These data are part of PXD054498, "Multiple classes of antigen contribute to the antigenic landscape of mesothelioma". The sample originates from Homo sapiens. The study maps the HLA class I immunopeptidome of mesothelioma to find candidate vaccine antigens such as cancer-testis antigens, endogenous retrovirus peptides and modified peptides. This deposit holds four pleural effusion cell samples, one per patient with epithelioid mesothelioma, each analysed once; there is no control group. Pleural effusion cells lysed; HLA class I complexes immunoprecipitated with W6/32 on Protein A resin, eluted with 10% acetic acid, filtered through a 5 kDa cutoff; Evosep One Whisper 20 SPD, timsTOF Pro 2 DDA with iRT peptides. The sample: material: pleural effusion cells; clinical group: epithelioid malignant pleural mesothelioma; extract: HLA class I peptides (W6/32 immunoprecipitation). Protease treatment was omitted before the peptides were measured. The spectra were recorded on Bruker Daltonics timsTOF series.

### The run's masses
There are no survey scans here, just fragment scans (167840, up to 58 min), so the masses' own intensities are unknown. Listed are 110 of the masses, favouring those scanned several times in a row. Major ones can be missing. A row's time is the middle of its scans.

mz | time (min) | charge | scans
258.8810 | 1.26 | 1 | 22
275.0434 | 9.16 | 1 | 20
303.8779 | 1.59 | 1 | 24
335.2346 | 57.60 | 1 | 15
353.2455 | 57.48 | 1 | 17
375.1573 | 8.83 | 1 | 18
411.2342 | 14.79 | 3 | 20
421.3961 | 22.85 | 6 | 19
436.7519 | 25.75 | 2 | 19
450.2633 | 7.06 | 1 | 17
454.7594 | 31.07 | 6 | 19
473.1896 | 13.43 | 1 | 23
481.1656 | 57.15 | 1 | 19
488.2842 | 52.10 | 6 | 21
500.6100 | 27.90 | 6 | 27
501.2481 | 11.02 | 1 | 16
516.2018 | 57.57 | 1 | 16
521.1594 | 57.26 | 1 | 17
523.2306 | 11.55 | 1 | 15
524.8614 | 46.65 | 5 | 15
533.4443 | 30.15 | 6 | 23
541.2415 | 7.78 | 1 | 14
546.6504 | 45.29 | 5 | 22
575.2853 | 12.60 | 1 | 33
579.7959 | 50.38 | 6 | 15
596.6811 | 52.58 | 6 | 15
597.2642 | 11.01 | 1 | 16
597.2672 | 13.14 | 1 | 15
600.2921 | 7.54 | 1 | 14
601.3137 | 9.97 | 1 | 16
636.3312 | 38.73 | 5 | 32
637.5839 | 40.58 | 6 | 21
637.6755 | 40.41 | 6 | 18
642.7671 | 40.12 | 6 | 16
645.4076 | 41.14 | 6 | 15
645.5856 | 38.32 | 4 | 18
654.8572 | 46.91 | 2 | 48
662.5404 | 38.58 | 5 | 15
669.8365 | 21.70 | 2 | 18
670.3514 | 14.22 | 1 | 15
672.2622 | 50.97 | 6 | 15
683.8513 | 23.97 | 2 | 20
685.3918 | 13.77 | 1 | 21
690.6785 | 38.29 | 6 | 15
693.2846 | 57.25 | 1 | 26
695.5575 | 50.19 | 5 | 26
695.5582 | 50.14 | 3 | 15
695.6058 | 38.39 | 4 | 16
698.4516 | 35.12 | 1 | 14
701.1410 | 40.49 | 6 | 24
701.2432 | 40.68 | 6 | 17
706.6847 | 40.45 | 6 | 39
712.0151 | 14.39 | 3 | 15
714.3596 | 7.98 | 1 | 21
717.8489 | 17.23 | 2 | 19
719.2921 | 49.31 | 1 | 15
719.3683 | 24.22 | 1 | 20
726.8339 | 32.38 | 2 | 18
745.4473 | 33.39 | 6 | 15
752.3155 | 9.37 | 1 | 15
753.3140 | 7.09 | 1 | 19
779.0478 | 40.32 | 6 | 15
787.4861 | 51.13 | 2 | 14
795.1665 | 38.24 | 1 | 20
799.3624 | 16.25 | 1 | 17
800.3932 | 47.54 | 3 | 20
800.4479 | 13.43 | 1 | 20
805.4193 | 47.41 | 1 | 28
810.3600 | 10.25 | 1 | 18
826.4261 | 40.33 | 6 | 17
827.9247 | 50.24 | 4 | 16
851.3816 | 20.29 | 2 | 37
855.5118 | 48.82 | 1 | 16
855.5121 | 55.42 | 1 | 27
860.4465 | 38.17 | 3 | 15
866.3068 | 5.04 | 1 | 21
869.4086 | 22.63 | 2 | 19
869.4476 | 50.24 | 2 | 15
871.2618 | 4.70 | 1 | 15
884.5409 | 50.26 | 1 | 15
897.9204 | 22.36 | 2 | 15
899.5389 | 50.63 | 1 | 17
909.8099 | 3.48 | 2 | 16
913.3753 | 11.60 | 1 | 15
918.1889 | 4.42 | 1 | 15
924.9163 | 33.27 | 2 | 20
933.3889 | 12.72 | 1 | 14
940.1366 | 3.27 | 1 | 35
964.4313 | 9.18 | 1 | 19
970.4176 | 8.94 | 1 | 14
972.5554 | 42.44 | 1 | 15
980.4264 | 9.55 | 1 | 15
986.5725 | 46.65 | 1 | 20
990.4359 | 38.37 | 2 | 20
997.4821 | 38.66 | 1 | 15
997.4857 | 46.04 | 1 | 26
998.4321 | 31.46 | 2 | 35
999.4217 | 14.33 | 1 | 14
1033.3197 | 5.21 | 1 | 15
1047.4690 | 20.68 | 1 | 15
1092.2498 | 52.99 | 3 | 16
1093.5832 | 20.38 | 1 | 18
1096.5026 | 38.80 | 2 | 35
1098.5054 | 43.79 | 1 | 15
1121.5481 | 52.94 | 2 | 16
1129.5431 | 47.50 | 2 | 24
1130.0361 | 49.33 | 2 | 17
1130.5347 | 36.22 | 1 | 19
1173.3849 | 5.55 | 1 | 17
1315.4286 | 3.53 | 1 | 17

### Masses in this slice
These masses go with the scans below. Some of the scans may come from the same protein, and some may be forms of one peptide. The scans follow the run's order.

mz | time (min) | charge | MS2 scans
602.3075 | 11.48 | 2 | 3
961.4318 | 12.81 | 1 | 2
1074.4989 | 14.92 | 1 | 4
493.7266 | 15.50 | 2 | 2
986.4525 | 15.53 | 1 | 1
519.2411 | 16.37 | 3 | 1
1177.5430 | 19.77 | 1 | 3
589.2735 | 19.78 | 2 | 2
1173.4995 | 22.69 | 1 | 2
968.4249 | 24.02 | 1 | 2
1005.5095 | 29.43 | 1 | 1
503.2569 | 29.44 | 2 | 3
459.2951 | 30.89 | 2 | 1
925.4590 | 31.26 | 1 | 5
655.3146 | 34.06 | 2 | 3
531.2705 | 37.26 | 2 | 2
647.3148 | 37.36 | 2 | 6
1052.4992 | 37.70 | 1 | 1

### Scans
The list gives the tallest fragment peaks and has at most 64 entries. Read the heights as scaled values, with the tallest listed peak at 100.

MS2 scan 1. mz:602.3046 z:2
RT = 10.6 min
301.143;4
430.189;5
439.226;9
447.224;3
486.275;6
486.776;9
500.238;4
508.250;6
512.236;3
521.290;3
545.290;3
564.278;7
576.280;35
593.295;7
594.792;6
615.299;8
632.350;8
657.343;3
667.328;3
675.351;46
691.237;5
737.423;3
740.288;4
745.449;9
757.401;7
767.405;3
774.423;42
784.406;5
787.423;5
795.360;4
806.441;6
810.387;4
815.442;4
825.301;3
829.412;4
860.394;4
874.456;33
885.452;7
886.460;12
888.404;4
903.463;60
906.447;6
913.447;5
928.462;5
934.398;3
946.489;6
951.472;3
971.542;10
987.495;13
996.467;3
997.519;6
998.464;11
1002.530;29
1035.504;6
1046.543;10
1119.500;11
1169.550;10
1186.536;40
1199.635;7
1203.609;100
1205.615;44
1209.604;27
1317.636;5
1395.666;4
Marked peaks:
439.226	y3 +TYR
576.280	y4 +H
675.351	y5 +V
774.423	y6 +V
903.463	y7 +E
1002.530	y8 +V
301.143	b3 +SNV
430.189	b4 +E
657.343	y5-18
757.401	y6-17
885.452	y7-18
512.236	b5-17
593.295	precursor-18^2
1203.609	precursor
Top candidate: SNVEVVHTYR
Match confidence: 99%
Source protein: Protein NDRG1 (NDRG1, Q92597)

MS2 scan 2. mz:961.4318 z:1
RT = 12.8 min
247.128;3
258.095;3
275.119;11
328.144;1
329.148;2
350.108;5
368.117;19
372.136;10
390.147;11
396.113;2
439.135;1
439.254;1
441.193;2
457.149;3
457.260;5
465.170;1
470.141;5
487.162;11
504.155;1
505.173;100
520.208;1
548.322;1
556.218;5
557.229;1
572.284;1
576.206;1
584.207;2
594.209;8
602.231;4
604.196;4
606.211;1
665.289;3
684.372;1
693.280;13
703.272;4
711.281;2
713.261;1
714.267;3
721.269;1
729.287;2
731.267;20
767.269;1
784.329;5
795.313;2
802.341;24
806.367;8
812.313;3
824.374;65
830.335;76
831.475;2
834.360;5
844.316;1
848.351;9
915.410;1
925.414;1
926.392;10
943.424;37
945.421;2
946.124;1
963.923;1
Marked peaks:
457.260	y4
572.284	y5 +D
824.374	y7 +HD
275.119	b2 +HH
390.147	b3 +D
505.173	b4 +D
602.231	b5 +P
731.267	b6 +E
830.335	b7 +V
439.254	y4-18
806.367	y7-18
487.162	b4-18
584.207	b5-18
713.261	b6-18
812.313	b7-18
247.128	a2
703.272	a6
802.341	a7
943.424	precursor-18
368.117	int. HDD
441.193	int. DPEV
457.149	int. DDPE
465.170	int. HDDP
Top candidate: HHDDPEVL
Match confidence: 99%
Source protein: Importin subunit alpha-1 (KPNA2, P52292)

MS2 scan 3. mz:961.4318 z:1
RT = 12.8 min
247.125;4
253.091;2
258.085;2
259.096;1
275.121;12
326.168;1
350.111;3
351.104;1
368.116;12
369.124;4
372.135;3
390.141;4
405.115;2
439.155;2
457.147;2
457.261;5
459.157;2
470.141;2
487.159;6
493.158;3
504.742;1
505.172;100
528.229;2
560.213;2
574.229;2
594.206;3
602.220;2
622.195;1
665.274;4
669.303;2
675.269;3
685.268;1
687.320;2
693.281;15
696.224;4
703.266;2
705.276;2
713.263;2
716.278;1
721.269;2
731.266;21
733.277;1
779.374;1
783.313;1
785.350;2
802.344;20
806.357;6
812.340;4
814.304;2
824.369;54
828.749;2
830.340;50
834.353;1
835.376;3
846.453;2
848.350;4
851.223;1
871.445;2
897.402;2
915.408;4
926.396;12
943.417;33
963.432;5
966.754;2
Same precursor as scan 2 and at about the same time. Recurring here: scan 2's b2, b3, b4, b5, b6, b7, y4 and y7.
Marked peaks:
457.261	y4
687.320	y6 +DD
824.369	y7 +H
275.121	b2 +HH
390.141	b3 +D
505.172	b4 +D
602.220	b5 +P
731.266	b6 +E
830.340	b7 +V
669.303	y6-18
806.357	y7-18
487.159	b4-18
713.263	b6-18
812.340	b7-18
247.125	a2
574.229	a5
703.266	a6
802.344	a7
943.417	precursor-18
253.091	int. HD
326.168	int. PEV
368.116	int. HDD
457.147	int. DDPE
369.124	int. HDD iso1
Top candidate: HHDDPEVL
Match confidence: 99%
Source protein: Importin subunit alpha-1 (KPNA2, P52292)

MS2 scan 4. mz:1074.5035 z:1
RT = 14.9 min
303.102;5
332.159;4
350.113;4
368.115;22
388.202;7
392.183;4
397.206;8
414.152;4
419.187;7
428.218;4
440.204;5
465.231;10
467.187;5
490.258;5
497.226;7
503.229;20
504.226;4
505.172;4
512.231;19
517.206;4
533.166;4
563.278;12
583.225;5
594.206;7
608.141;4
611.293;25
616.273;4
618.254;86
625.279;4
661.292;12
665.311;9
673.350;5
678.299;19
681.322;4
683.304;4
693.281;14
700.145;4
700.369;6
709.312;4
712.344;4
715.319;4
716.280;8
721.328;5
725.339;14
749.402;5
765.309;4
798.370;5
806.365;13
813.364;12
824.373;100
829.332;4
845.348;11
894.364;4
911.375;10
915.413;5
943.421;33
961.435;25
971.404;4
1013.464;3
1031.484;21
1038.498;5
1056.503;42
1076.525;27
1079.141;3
Against scan 2, this peptide measures about 113.07 Da heavier. The peaks in common include scan 2's y7. Moved by the same mass: that scan's b3 to 503.229 (b4 here), b4 to 618.254 (b5 here), b5 to 715.319 (b6 here), b7 to 943.421 (b8 here).
Marked peaks:
824.373	y7
961.435	y8 +H
388.202	b3 +LHH
503.229	b4 +D
618.254	b5 +D
715.319	b6 +P
943.421	b8 +EV
806.365	y7-18
915.413	a8
1056.503	precursor-18
368.115	int. HDD
505.172	int. HHDD
504.226	b4 iso1
Top candidate: LHHDDPEVL
Match confidence: 90%
Source protein: Importin subunit alpha-1 (KPNA2, P52292)

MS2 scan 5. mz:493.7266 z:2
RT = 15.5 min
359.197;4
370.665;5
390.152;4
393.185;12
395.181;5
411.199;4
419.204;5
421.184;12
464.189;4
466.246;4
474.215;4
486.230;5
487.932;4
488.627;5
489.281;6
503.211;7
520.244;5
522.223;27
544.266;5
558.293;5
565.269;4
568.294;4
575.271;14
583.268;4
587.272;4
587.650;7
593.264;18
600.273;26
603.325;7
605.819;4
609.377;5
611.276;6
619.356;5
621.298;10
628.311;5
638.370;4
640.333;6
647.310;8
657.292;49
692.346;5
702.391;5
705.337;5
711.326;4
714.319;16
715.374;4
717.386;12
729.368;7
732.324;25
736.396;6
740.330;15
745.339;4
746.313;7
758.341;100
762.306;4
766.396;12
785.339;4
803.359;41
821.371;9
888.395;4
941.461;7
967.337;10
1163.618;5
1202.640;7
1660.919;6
Marked peaks:
503.211	y4
600.273	y5 +P
657.292	y6 +G
758.341	y7 +T
621.298	b6
821.371	b8 +EA
411.199	b8^2
740.330	y7-18
370.665	y7-18^2
732.324	b7-18
803.359	b8-18
393.185	int. TGPH
421.184	int. GPHE
Top candidate: EVTGPHEAF
Match confidence: 99%
Source protein: Zinc finger and SCAN domain-containing protein 32 (ZSCAN32, Q9NX65)

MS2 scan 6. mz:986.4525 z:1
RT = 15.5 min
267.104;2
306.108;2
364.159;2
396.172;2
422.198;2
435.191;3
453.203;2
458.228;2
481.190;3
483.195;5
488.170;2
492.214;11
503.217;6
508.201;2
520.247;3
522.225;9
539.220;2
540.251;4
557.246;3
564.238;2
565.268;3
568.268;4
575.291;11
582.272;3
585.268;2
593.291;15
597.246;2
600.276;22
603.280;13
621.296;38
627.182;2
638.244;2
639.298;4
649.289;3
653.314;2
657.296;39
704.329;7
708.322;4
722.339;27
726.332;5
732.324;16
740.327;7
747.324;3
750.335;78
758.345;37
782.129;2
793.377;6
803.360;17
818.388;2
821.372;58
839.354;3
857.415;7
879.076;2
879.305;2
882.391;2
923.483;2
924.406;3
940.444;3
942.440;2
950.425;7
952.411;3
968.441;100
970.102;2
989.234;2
The same neutral mass as scan 5, in a different charge state and at about the same time. The peaks in common include scan 5's b6, b8, y4, y5, y6 and y7.
Marked peaks:
503.217	y4
600.276	y5 +P
657.296	y6 +G
758.345	y7 +T
857.415	y8 +V
621.296	b6
750.335	b7 +E
821.372	b8 +A
582.272	y5-18
639.298	y6-18
740.327	y7-18
603.280	b6-18
732.324	b7-18
803.360	b8-18
722.339	a7
793.377	a8
968.441	precursor-18
267.104	int. HE
364.159	int. PHE
435.191	int. PHEA
Top candidate: EVTGPHEAF
Match confidence: 99%
Source protein: Zinc finger and SCAN domain-containing protein 32 (ZSCAN32, Q9NX65)

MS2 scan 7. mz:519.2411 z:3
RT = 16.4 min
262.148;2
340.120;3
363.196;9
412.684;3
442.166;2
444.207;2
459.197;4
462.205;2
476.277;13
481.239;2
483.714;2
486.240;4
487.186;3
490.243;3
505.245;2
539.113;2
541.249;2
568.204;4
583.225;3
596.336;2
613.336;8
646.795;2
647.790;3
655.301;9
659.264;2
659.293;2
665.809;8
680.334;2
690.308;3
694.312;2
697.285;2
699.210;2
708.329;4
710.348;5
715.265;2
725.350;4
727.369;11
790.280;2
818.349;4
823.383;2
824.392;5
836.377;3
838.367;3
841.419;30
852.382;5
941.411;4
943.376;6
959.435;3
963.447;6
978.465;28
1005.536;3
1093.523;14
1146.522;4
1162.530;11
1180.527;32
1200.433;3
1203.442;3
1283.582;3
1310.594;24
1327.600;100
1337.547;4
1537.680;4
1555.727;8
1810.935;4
Marked peaks:
262.148	y2 +SR
363.196	y3 +T
476.277	y4 +L
613.336	y5 +H
727.369	y6 +N
841.419	y7 +N
978.465	y8 +H
1093.523	y9 +D
1180.527	y10 +S
1327.600	y11 +F
943.376	b8
647.790	b11^2 +HLT
710.348	y6-17
824.392	y7-17
481.239	y8-17^2
1162.530	y10-18
1310.594	y11-17
655.301	y11-18^2
697.285	b6-18
1555.727	precursor
340.120	int. SDH
487.186	int. FSDH
Top candidate: DIFSDHNNHLTSR
Match confidence: 99%
Source protein: Ral guanine nucleotide dissociation stimulator-like 1 (RGL1, Q9NZL6)

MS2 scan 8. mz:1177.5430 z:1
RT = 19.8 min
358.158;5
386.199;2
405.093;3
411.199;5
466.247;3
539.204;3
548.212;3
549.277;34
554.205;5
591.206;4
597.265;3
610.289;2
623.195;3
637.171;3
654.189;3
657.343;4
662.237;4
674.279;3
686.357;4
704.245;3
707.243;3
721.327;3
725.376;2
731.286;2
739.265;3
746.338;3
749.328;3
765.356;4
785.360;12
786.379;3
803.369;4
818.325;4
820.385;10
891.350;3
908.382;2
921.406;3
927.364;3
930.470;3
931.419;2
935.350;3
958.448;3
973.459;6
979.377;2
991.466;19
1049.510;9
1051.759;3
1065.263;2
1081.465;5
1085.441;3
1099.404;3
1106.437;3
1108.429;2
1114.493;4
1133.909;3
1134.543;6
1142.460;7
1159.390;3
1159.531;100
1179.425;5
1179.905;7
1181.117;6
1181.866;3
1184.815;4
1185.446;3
Marked peaks:
549.277	y4
721.327	y6 +GD
820.385	y7 +V
358.158	b3 +EVE
785.360	b7
973.459	b9 +TS
803.369	y7-17
931.419	y8-18
1159.531	precursor-18
Top candidate: EVEVGDRTSW
Match confidence: 99%
Source protein: E3 ubiquitin-protein ligase TRIM11 (TRIM11, Q96F44)

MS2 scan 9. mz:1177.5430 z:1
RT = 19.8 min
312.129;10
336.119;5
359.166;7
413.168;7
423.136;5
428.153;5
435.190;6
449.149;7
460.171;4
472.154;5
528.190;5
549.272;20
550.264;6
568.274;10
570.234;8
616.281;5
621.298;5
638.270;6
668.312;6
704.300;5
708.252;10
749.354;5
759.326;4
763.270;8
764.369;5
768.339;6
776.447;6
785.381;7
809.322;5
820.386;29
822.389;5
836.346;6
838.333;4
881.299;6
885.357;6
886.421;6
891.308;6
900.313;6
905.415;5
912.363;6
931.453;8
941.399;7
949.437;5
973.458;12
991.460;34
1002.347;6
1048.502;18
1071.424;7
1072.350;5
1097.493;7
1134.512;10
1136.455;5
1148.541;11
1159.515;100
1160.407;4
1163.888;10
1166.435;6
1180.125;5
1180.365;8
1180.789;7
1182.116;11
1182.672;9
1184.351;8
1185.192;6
Same precursor as scan 8 and at about the same time. Recurring here: scan 8's b9, y4 and y7.
Marked peaks:
549.272	y4
820.386	y7 +VGD
949.437	y8 +E
1048.502	y9 +V
785.381	b7
886.421	b8 +T
973.458	b9 +S
704.300	y6-17
768.339	b7-17
1159.515	precursor-18
Top candidate: EVEVGDRTSW
Match confidence: 99%
Source protein: E3 ubiquitin-protein ligase TRIM11 (TRIM11, Q96F44)

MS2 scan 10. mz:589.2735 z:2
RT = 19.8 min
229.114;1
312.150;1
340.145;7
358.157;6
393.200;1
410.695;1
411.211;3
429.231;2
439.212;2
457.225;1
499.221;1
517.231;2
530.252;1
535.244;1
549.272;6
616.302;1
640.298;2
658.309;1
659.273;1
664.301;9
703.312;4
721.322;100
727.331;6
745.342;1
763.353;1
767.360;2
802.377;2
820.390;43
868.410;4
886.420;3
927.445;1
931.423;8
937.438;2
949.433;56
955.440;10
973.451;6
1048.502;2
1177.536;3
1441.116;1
Same neutral mass as scan 8, in a different charge state and at about the same time. Shared peaks include that scan's b3, b9, y4, y6 and y7.
Marked peaks:
549.272	y4
664.301	y5 +D
721.322	y6 +G
820.390	y7 +V
410.695	y7^2
949.433	y8 +E
1048.502	y9 +V
229.114	b2 +EV
358.157	b3 +E
457.225	b4 +V
886.420	b8
973.451	b9 +S
703.312	y6-18
802.377	y7-18
931.423	y8-18
340.145	b3-18
439.212	b4-18
767.360	b7-18
868.410	b8-18
955.440	b9-18
429.231	a4
1177.536	precursor
Top candidate: EVEVGDRTSW
Match confidence: 99%
Source protein: E3 ubiquitin-protein ligase TRIM11 (TRIM11, Q96F44)

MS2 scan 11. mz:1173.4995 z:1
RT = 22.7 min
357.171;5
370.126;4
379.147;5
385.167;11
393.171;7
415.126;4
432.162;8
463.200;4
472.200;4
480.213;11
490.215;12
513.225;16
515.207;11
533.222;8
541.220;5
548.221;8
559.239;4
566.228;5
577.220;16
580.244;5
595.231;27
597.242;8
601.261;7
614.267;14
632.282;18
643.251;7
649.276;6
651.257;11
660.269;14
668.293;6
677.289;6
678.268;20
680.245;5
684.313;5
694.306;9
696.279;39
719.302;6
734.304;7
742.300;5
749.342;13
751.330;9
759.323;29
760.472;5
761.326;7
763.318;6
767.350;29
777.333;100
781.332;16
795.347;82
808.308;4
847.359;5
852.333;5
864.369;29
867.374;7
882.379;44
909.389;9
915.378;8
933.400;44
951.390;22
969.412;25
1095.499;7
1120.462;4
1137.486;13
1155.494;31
Marked peaks:
694.306	y6
781.332	y7 +S
909.389	y8 +Q
393.171	b3 +YTQ
595.231	b5 +SD
696.279	b6 +T
795.347	b7 +V
882.379	b8 +S
969.412	b9 +S
763.318	y7-18
577.220	b5-18
678.268	b6-18
777.333	b7-18
864.369	b8-18
951.390	b9-18
668.293	a6
767.350	a7
1155.494	precursor-18
Top candidate: YTQSDTVSSW
Match confidence: 99%
Source protein: Interleukin-18 receptor accessory protein (IL18RAP, O95256)

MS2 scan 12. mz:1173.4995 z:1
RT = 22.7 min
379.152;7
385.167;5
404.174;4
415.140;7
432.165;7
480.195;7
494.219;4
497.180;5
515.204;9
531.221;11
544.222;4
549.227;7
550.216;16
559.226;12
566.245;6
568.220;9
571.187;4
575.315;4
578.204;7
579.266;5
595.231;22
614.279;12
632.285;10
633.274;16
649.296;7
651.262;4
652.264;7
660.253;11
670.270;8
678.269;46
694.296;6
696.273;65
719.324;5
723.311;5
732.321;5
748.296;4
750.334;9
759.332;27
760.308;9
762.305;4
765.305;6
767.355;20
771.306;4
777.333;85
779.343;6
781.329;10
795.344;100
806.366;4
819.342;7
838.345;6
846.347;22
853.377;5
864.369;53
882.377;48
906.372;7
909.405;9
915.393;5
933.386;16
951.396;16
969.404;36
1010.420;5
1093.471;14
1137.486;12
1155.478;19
Same precursor as scan 11 and at about the same time. Shared peaks include that scan's b5, b6, b7, b8, b9, y6, y7 and y8.
Marked peaks:
379.152	y3 +SSW
579.266	y5 +TV
694.296	y6 +D
781.329	y7 +S
909.405	y8 +Q
1010.420	y9 +T
480.195	b4
595.231	b5 +D
696.273	b6 +T
795.344	b7 +V
882.377	b8 +S
969.404	b9 +S
578.204	b5-17
678.269	b6-18
777.333	b7-18
864.369	b8-18
951.396	b9-18
767.355	a7
1155.478	precursor-18
432.165	int. TQSD
Top candidate: YTQSDTVSSW
Match confidence: 99%
Source protein: Interleukin-18 receptor accessory protein (IL18RAP, O95256)

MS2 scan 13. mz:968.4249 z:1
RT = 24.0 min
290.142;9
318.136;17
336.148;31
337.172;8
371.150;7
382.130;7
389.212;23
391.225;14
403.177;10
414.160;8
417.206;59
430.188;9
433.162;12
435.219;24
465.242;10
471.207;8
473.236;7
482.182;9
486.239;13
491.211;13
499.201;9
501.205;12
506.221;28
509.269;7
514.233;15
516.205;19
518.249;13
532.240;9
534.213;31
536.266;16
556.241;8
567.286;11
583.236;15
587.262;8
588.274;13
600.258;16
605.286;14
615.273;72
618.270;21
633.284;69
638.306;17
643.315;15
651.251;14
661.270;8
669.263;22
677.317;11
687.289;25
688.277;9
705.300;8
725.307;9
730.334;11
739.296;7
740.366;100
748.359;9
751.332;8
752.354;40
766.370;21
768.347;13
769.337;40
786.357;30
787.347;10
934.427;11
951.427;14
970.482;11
Marked peaks:
336.148	y3 +PGY
435.219	y4 +V
752.354	y7 +PGY
371.150	b4
534.213	b5 +Y
633.284	b6 +V
730.334	b7 +P
787.347	b8 +G
318.136	y3-18
417.206	y4-18
516.205	b5-18
615.273	b6-18
769.337	b8-18
506.221	a5
605.286	a6
Top candidate: DTPGYVPGY
Match confidence: 99%
Source protein: Contactin-associated protein 1 (CNTNAP1, P78357)

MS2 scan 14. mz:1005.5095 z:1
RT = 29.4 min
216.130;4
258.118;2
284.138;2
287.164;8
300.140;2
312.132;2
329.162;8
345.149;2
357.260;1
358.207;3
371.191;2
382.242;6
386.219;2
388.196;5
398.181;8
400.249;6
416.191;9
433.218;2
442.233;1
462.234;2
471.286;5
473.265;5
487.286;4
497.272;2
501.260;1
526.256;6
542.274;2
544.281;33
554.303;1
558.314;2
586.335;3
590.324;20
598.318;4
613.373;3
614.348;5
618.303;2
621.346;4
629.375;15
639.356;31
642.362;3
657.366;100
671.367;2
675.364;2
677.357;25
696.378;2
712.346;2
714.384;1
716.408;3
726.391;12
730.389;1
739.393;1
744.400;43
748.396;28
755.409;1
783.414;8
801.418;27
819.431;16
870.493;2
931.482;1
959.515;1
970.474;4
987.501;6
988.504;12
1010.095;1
Marked peaks:
462.234	y4
590.324	y5 +K
677.357	y6 +S
748.396	y7 +A
819.431	y8 +A
258.118	b2 +WA
329.162	b3 +A
416.191	b4 +S
544.281	b5 +K
657.366	b6 +I
744.400	b7 +S
801.418	b8 +G
730.389	y7-18
398.181	b4-18
639.356	b6-18
726.391	b7-18
783.414	b8-18
388.196	a4
629.375	a6
716.408	a7
987.501	precursor-18
216.130	int. SK
358.207	int. AASK
400.249	int. ASKI
Top candidate: WAASKISGW
Match confidence: 99%
Source protein: Protein NDRG1 (NDRG1, Q92597)

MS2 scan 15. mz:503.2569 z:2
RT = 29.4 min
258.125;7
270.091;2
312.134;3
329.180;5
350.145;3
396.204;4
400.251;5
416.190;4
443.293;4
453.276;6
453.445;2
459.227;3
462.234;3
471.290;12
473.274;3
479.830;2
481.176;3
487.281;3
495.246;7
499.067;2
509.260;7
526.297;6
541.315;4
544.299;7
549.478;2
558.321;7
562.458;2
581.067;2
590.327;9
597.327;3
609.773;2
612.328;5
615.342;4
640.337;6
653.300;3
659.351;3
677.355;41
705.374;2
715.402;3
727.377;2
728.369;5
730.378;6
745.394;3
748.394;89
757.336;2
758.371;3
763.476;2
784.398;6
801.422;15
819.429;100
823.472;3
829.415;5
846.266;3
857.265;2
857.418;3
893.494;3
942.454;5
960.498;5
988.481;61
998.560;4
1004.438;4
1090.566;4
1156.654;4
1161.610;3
The same neutral mass as scan 14, at another charge and at about the same time. Recurring here: that scan's b2, b4, b8, y4, y5, y6, y7 and y8.
Marked peaks:
462.234	y4
590.327	y5 +K
677.355	y6 +S
748.394	y7 +A
819.429	y8 +A
258.125	b2 +WA
416.190	b4 +AS
329.180	b6^2 +KI
801.422	b8 +SG
659.351	y6-18
730.378	y7-18
640.337	b6-17
727.377	b7-17
784.398	b8-17
400.251	int. ASKI
Top candidate: WAASKISGW
Match confidence: 99%
Source protein: Protein NDRG1 (NDRG1, Q92597)

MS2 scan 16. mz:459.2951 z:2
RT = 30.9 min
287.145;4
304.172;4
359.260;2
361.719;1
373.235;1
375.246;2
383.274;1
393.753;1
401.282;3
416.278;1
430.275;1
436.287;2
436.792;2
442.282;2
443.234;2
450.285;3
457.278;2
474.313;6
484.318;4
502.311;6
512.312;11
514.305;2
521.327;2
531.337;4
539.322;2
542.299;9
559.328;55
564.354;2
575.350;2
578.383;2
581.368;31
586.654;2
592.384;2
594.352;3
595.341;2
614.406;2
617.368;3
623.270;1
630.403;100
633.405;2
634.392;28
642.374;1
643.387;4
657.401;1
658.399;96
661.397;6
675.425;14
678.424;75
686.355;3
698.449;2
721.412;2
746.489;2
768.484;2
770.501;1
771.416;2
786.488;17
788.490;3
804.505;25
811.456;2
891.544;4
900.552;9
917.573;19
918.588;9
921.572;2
Marked peaks:
359.260	y3 +VKL
416.278	y4 +G
614.406	y6 +VV
770.501	y7 +R
304.172	b2 +FR
502.311	b4 +VV
559.328	b5 +G
658.399	b6 +V
786.488	b7 +K
393.753	b7^2
287.145	b2-17
484.318	b4-18
542.299	b5-17
768.484	b7-18
375.246	a3
474.313	a4
531.337	a5
630.403	a6
450.285	precursor-18^2
917.573	precursor
918.588	precursor iso1
Top candidate: FRVVGVKL
Match confidence: 99%
Source protein: Ena/VASP-like protein (EVL, Q9UI08)

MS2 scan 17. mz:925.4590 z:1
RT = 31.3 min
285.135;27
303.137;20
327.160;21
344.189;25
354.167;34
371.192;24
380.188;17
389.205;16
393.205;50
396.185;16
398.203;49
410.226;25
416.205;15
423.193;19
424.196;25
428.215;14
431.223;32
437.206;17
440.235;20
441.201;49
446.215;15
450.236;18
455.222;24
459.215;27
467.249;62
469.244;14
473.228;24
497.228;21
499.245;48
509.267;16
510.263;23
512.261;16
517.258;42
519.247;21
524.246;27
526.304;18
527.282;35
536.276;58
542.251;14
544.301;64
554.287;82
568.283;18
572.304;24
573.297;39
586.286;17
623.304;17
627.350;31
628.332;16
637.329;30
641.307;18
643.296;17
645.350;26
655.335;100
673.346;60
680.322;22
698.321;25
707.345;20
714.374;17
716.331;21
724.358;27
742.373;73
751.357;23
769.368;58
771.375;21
Marked peaks:
354.167	y3 +TSF
467.249	y4 +L
554.287	y5 +S
641.307	y6 +S
698.321	y7 +G
769.368	y8 +A
459.215	b6
572.304	b7 +L
673.346	b8 +T
536.276	y5-18
623.304	y6-18
680.322	y7-18
751.357	y8-18
441.201	b6-18
655.335	b8-18
742.373	b9-18
431.223	a6
544.301	a7
645.350	a8
389.205	int. SSLT
Top candidate: GVAGSSLTSF
Match confidence: 99%
Source protein: Protein LSM14 homolog A (LSM14A, Q8ND56)

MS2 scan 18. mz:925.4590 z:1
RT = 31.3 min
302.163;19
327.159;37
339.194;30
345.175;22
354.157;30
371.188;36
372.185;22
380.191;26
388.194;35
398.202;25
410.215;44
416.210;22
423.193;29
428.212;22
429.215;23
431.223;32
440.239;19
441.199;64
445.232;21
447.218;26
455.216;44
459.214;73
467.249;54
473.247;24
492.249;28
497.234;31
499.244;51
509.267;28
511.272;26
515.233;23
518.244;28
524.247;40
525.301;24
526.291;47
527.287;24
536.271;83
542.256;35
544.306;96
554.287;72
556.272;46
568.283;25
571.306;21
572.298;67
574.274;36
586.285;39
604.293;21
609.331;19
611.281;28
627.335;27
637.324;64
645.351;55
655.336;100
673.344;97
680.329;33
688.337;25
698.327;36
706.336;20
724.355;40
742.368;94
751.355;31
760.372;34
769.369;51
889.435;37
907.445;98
The same precursor as scan 17 and at about the same time. Recurring here: scan 17's b6, b7, b8, y3, y4, y5, y7 and y8.
Marked peaks:
354.157	y3 +TSF
467.249	y4 +L
554.287	y5 +S
698.327	y7 +GS
769.369	y8 +A
372.185	b5
459.214	b6 +S
572.298	b7 +L
673.344	b8 +T
760.372	b9 +S
536.271	y5-18
680.329	y7-18
751.355	y8-18
441.199	b6-18
655.336	b8-18
742.368	b9-18
431.223	a6
544.306	a7
645.351	a8
907.445	precursor-18
302.163	int. SLT
345.175	int. GSSL
Top candidate: GVAGSSLTSF
Match confidence: 99%
Source protein: Protein LSM14 homolog A (LSM14A, Q8ND56)

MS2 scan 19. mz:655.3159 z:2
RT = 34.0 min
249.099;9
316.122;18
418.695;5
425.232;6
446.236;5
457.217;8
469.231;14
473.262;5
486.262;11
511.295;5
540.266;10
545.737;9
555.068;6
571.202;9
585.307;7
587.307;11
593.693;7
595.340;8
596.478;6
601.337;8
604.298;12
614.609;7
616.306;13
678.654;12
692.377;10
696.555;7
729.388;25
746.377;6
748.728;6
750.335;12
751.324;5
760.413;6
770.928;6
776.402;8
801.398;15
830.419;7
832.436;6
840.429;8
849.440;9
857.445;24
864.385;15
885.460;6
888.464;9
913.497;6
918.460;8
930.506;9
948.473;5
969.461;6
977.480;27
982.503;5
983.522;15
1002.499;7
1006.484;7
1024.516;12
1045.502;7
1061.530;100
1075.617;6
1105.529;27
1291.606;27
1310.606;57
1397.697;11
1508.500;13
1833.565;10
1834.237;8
Marked peaks:
446.236	y3 +IQW
849.440	y6 +QKF
425.232	y6^2
1061.530	y8 +PD
864.385	b7
977.480	b8 +I
1105.529	b9 +Q
316.122	y2-17
832.436	y6-17
469.231	int. PDQK
616.306	int. PDQKF
729.388	int. PDQKFI
Top candidate: M(ox)TPDQKFIQW
Match confidence: 99%
Source protein: Ral guanine nucleotide dissociation stimulator-like 1 (RGL1, Q9NZL6)

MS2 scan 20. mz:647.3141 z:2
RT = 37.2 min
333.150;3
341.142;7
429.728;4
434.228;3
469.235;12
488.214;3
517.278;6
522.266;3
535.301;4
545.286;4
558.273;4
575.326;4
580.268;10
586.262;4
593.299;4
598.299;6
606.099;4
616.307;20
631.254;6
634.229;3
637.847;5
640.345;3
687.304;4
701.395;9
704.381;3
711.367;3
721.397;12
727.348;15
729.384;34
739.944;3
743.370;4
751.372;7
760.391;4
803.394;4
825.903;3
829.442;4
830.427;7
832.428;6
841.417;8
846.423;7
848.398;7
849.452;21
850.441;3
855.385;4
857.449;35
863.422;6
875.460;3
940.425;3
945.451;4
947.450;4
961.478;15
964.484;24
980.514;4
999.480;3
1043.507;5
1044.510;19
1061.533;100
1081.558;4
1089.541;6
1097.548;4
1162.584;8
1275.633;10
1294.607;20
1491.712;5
Against scan 19, the neutral mass is about 16.00 Da lighter. Shared peaks include that scan's y6 and y8. Moved by the same mass: scan 19's b7 to 848.398, b8 to 961.478, b9 to 1089.541.
Marked peaks:
333.150	y2 +QW
593.299	y4 +FI
721.397	y5 +K
849.452	y6 +Q
964.484	y7 +D
1061.533	y8 +P
1162.584	y9 +T
848.398	b7
961.478	b8 +I
1089.541	b9 +Q
545.286	b9^2
704.381	y5-17
832.428	y6-17
947.450	y7-17
1043.507	y8-18
1044.510	y8-17
522.266	y8-18^2
341.142	int. PDQ
469.235	int. PDQK
616.307	int. PDQKF
729.384	int. PDQKFI
850.441	y6 iso1
Top candidate: MTPDQKFIQW
Match confidence: 99%
Source protein: Ral guanine nucleotide dissociation stimulator-like 1 (RGL1, Q9NZL6)

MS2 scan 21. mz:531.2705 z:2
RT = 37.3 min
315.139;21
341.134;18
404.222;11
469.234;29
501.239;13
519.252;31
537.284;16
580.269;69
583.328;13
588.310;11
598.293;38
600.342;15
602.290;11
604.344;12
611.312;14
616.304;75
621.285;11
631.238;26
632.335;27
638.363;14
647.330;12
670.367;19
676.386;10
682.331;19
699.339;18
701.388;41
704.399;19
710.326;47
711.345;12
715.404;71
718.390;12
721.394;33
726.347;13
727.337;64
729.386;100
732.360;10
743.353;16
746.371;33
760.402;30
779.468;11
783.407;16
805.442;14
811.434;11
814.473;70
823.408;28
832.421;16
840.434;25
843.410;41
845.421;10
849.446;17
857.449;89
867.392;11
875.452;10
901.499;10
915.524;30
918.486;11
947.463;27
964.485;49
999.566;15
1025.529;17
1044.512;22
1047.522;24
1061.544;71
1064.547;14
Compared with scan 20, the neutral mass is about 232.09 Da lighter. Shared peaks include scan 20's y5, y6 and y7. Shifted by that mass: that scan's b7 to 616.304 (b5 here), b8 to 729.386 (b6 here), b9 to 857.449 (b7 here).
Marked peaks:
721.394	y5
849.446	y6 +Q
964.485	y7 +D
341.134	b3 +PDQ
469.234	b4 +K
616.304	b5 +F
729.386	b6 +I
857.449	b7 +Q
315.139	y2-18
832.421	y6-17
947.463	y7-17
598.293	b5-18
840.434	b7-17
588.310	a5
701.388	a6
1061.544	precursor
404.222	int. QKF
519.252	int. DQKF
Top candidate: PDQKFIQW
Match confidence: 99%
Source protein: Ral guanine nucleotide dissociation stimulator-like 1 (RGL1, Q9NZL6)

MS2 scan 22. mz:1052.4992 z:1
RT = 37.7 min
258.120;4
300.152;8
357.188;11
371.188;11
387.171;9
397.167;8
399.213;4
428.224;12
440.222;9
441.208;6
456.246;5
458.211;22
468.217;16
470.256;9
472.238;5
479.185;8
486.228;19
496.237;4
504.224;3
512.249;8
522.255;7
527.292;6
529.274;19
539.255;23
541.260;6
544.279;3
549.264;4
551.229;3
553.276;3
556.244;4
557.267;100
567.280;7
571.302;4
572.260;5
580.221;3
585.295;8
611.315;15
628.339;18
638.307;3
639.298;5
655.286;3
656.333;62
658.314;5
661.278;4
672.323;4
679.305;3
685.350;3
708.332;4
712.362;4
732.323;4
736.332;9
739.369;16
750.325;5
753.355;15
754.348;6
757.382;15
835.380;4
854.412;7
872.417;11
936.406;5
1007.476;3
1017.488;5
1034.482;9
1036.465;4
Marked peaks:
397.167	y3 +TNY
496.237	y4 +V
567.280	y5 +A
753.355	y6 +W
300.152	b3 +EAV
486.228	b4 +W
557.267	b5 +A
656.333	b6 +V
757.382	b7 +T
549.264	y5-18
736.332	y6-17
835.380	y7-17
468.217	b4-18
539.255	b5-18
739.369	b7-18
854.412	b8-17
529.274	a5
628.339	a6
1034.482	precursor-18
258.120	int. WA
357.188	int. AVW
428.224	int. AVWA
754.348	y6 iso1
Top candidate: EAVWAVTNY
Match confidence: 99%
Source protein: Importin subunit alpha-1 (KPNA2, P52292)

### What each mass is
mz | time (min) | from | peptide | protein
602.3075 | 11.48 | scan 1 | SNVEVVHTYR | NDRG1
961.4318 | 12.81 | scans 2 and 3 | HHDDPEVL | KPNA2
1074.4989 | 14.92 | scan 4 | LHHDDPEVL | KPNA2
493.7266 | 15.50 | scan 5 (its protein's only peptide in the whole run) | EVTGPHEAF | ZSCAN32 (rests on one peptide)
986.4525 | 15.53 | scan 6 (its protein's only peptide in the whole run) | EVTGPHEAF | ZSCAN32 (rests on one peptide)
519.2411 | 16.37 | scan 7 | DIFSDHNNHLTSR | RGL1
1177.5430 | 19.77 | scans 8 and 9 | EVEVGDRTSW | TRIM11
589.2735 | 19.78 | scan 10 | EVEVGDRTSW | TRIM11
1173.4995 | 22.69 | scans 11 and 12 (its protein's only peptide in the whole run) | YTQSDTVSSW | IL18RAP (rests on one peptide)
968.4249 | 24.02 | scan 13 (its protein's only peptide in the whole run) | DTPGYVPGY | CNTNAP1 (rests on one peptide)
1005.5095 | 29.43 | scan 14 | WAASKISGW | NDRG1
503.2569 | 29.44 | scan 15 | WAASKISGW | NDRG1
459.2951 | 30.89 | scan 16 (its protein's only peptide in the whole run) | FRVVGVKL | EVL (rests on one peptide)
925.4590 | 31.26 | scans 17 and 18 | GVAGSSLTSF | LSM14A
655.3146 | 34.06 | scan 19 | M(ox)TPDQKFIQW | RGL1
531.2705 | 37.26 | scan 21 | PDQKFIQW | RGL1
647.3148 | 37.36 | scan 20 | MTPDQKFIQW | RGL1
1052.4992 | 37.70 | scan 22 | EAVWAVTNY | KPNA2

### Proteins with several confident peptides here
- Scans 1, 14 and 15: 2 peptides of Protein NDRG1 (NDRG1, Q92597). These scans cover residues 175-183 and 203-212 of its 394 residues.
- Scans 2, 3, 4 and 22: 3 peptides of Importin subunit alpha-1 (KPNA2, P52292). These scans cover residues 260-268 and 396-404 of its 529 residues.
- Scans 7, 19, 20 and 21: 3 peptides of Ral guanine nucleotide dissociation stimulator-like 1 (RGL1, Q9NZL6). These scans cover residues 363-375 and 470-479 of its 768 residues.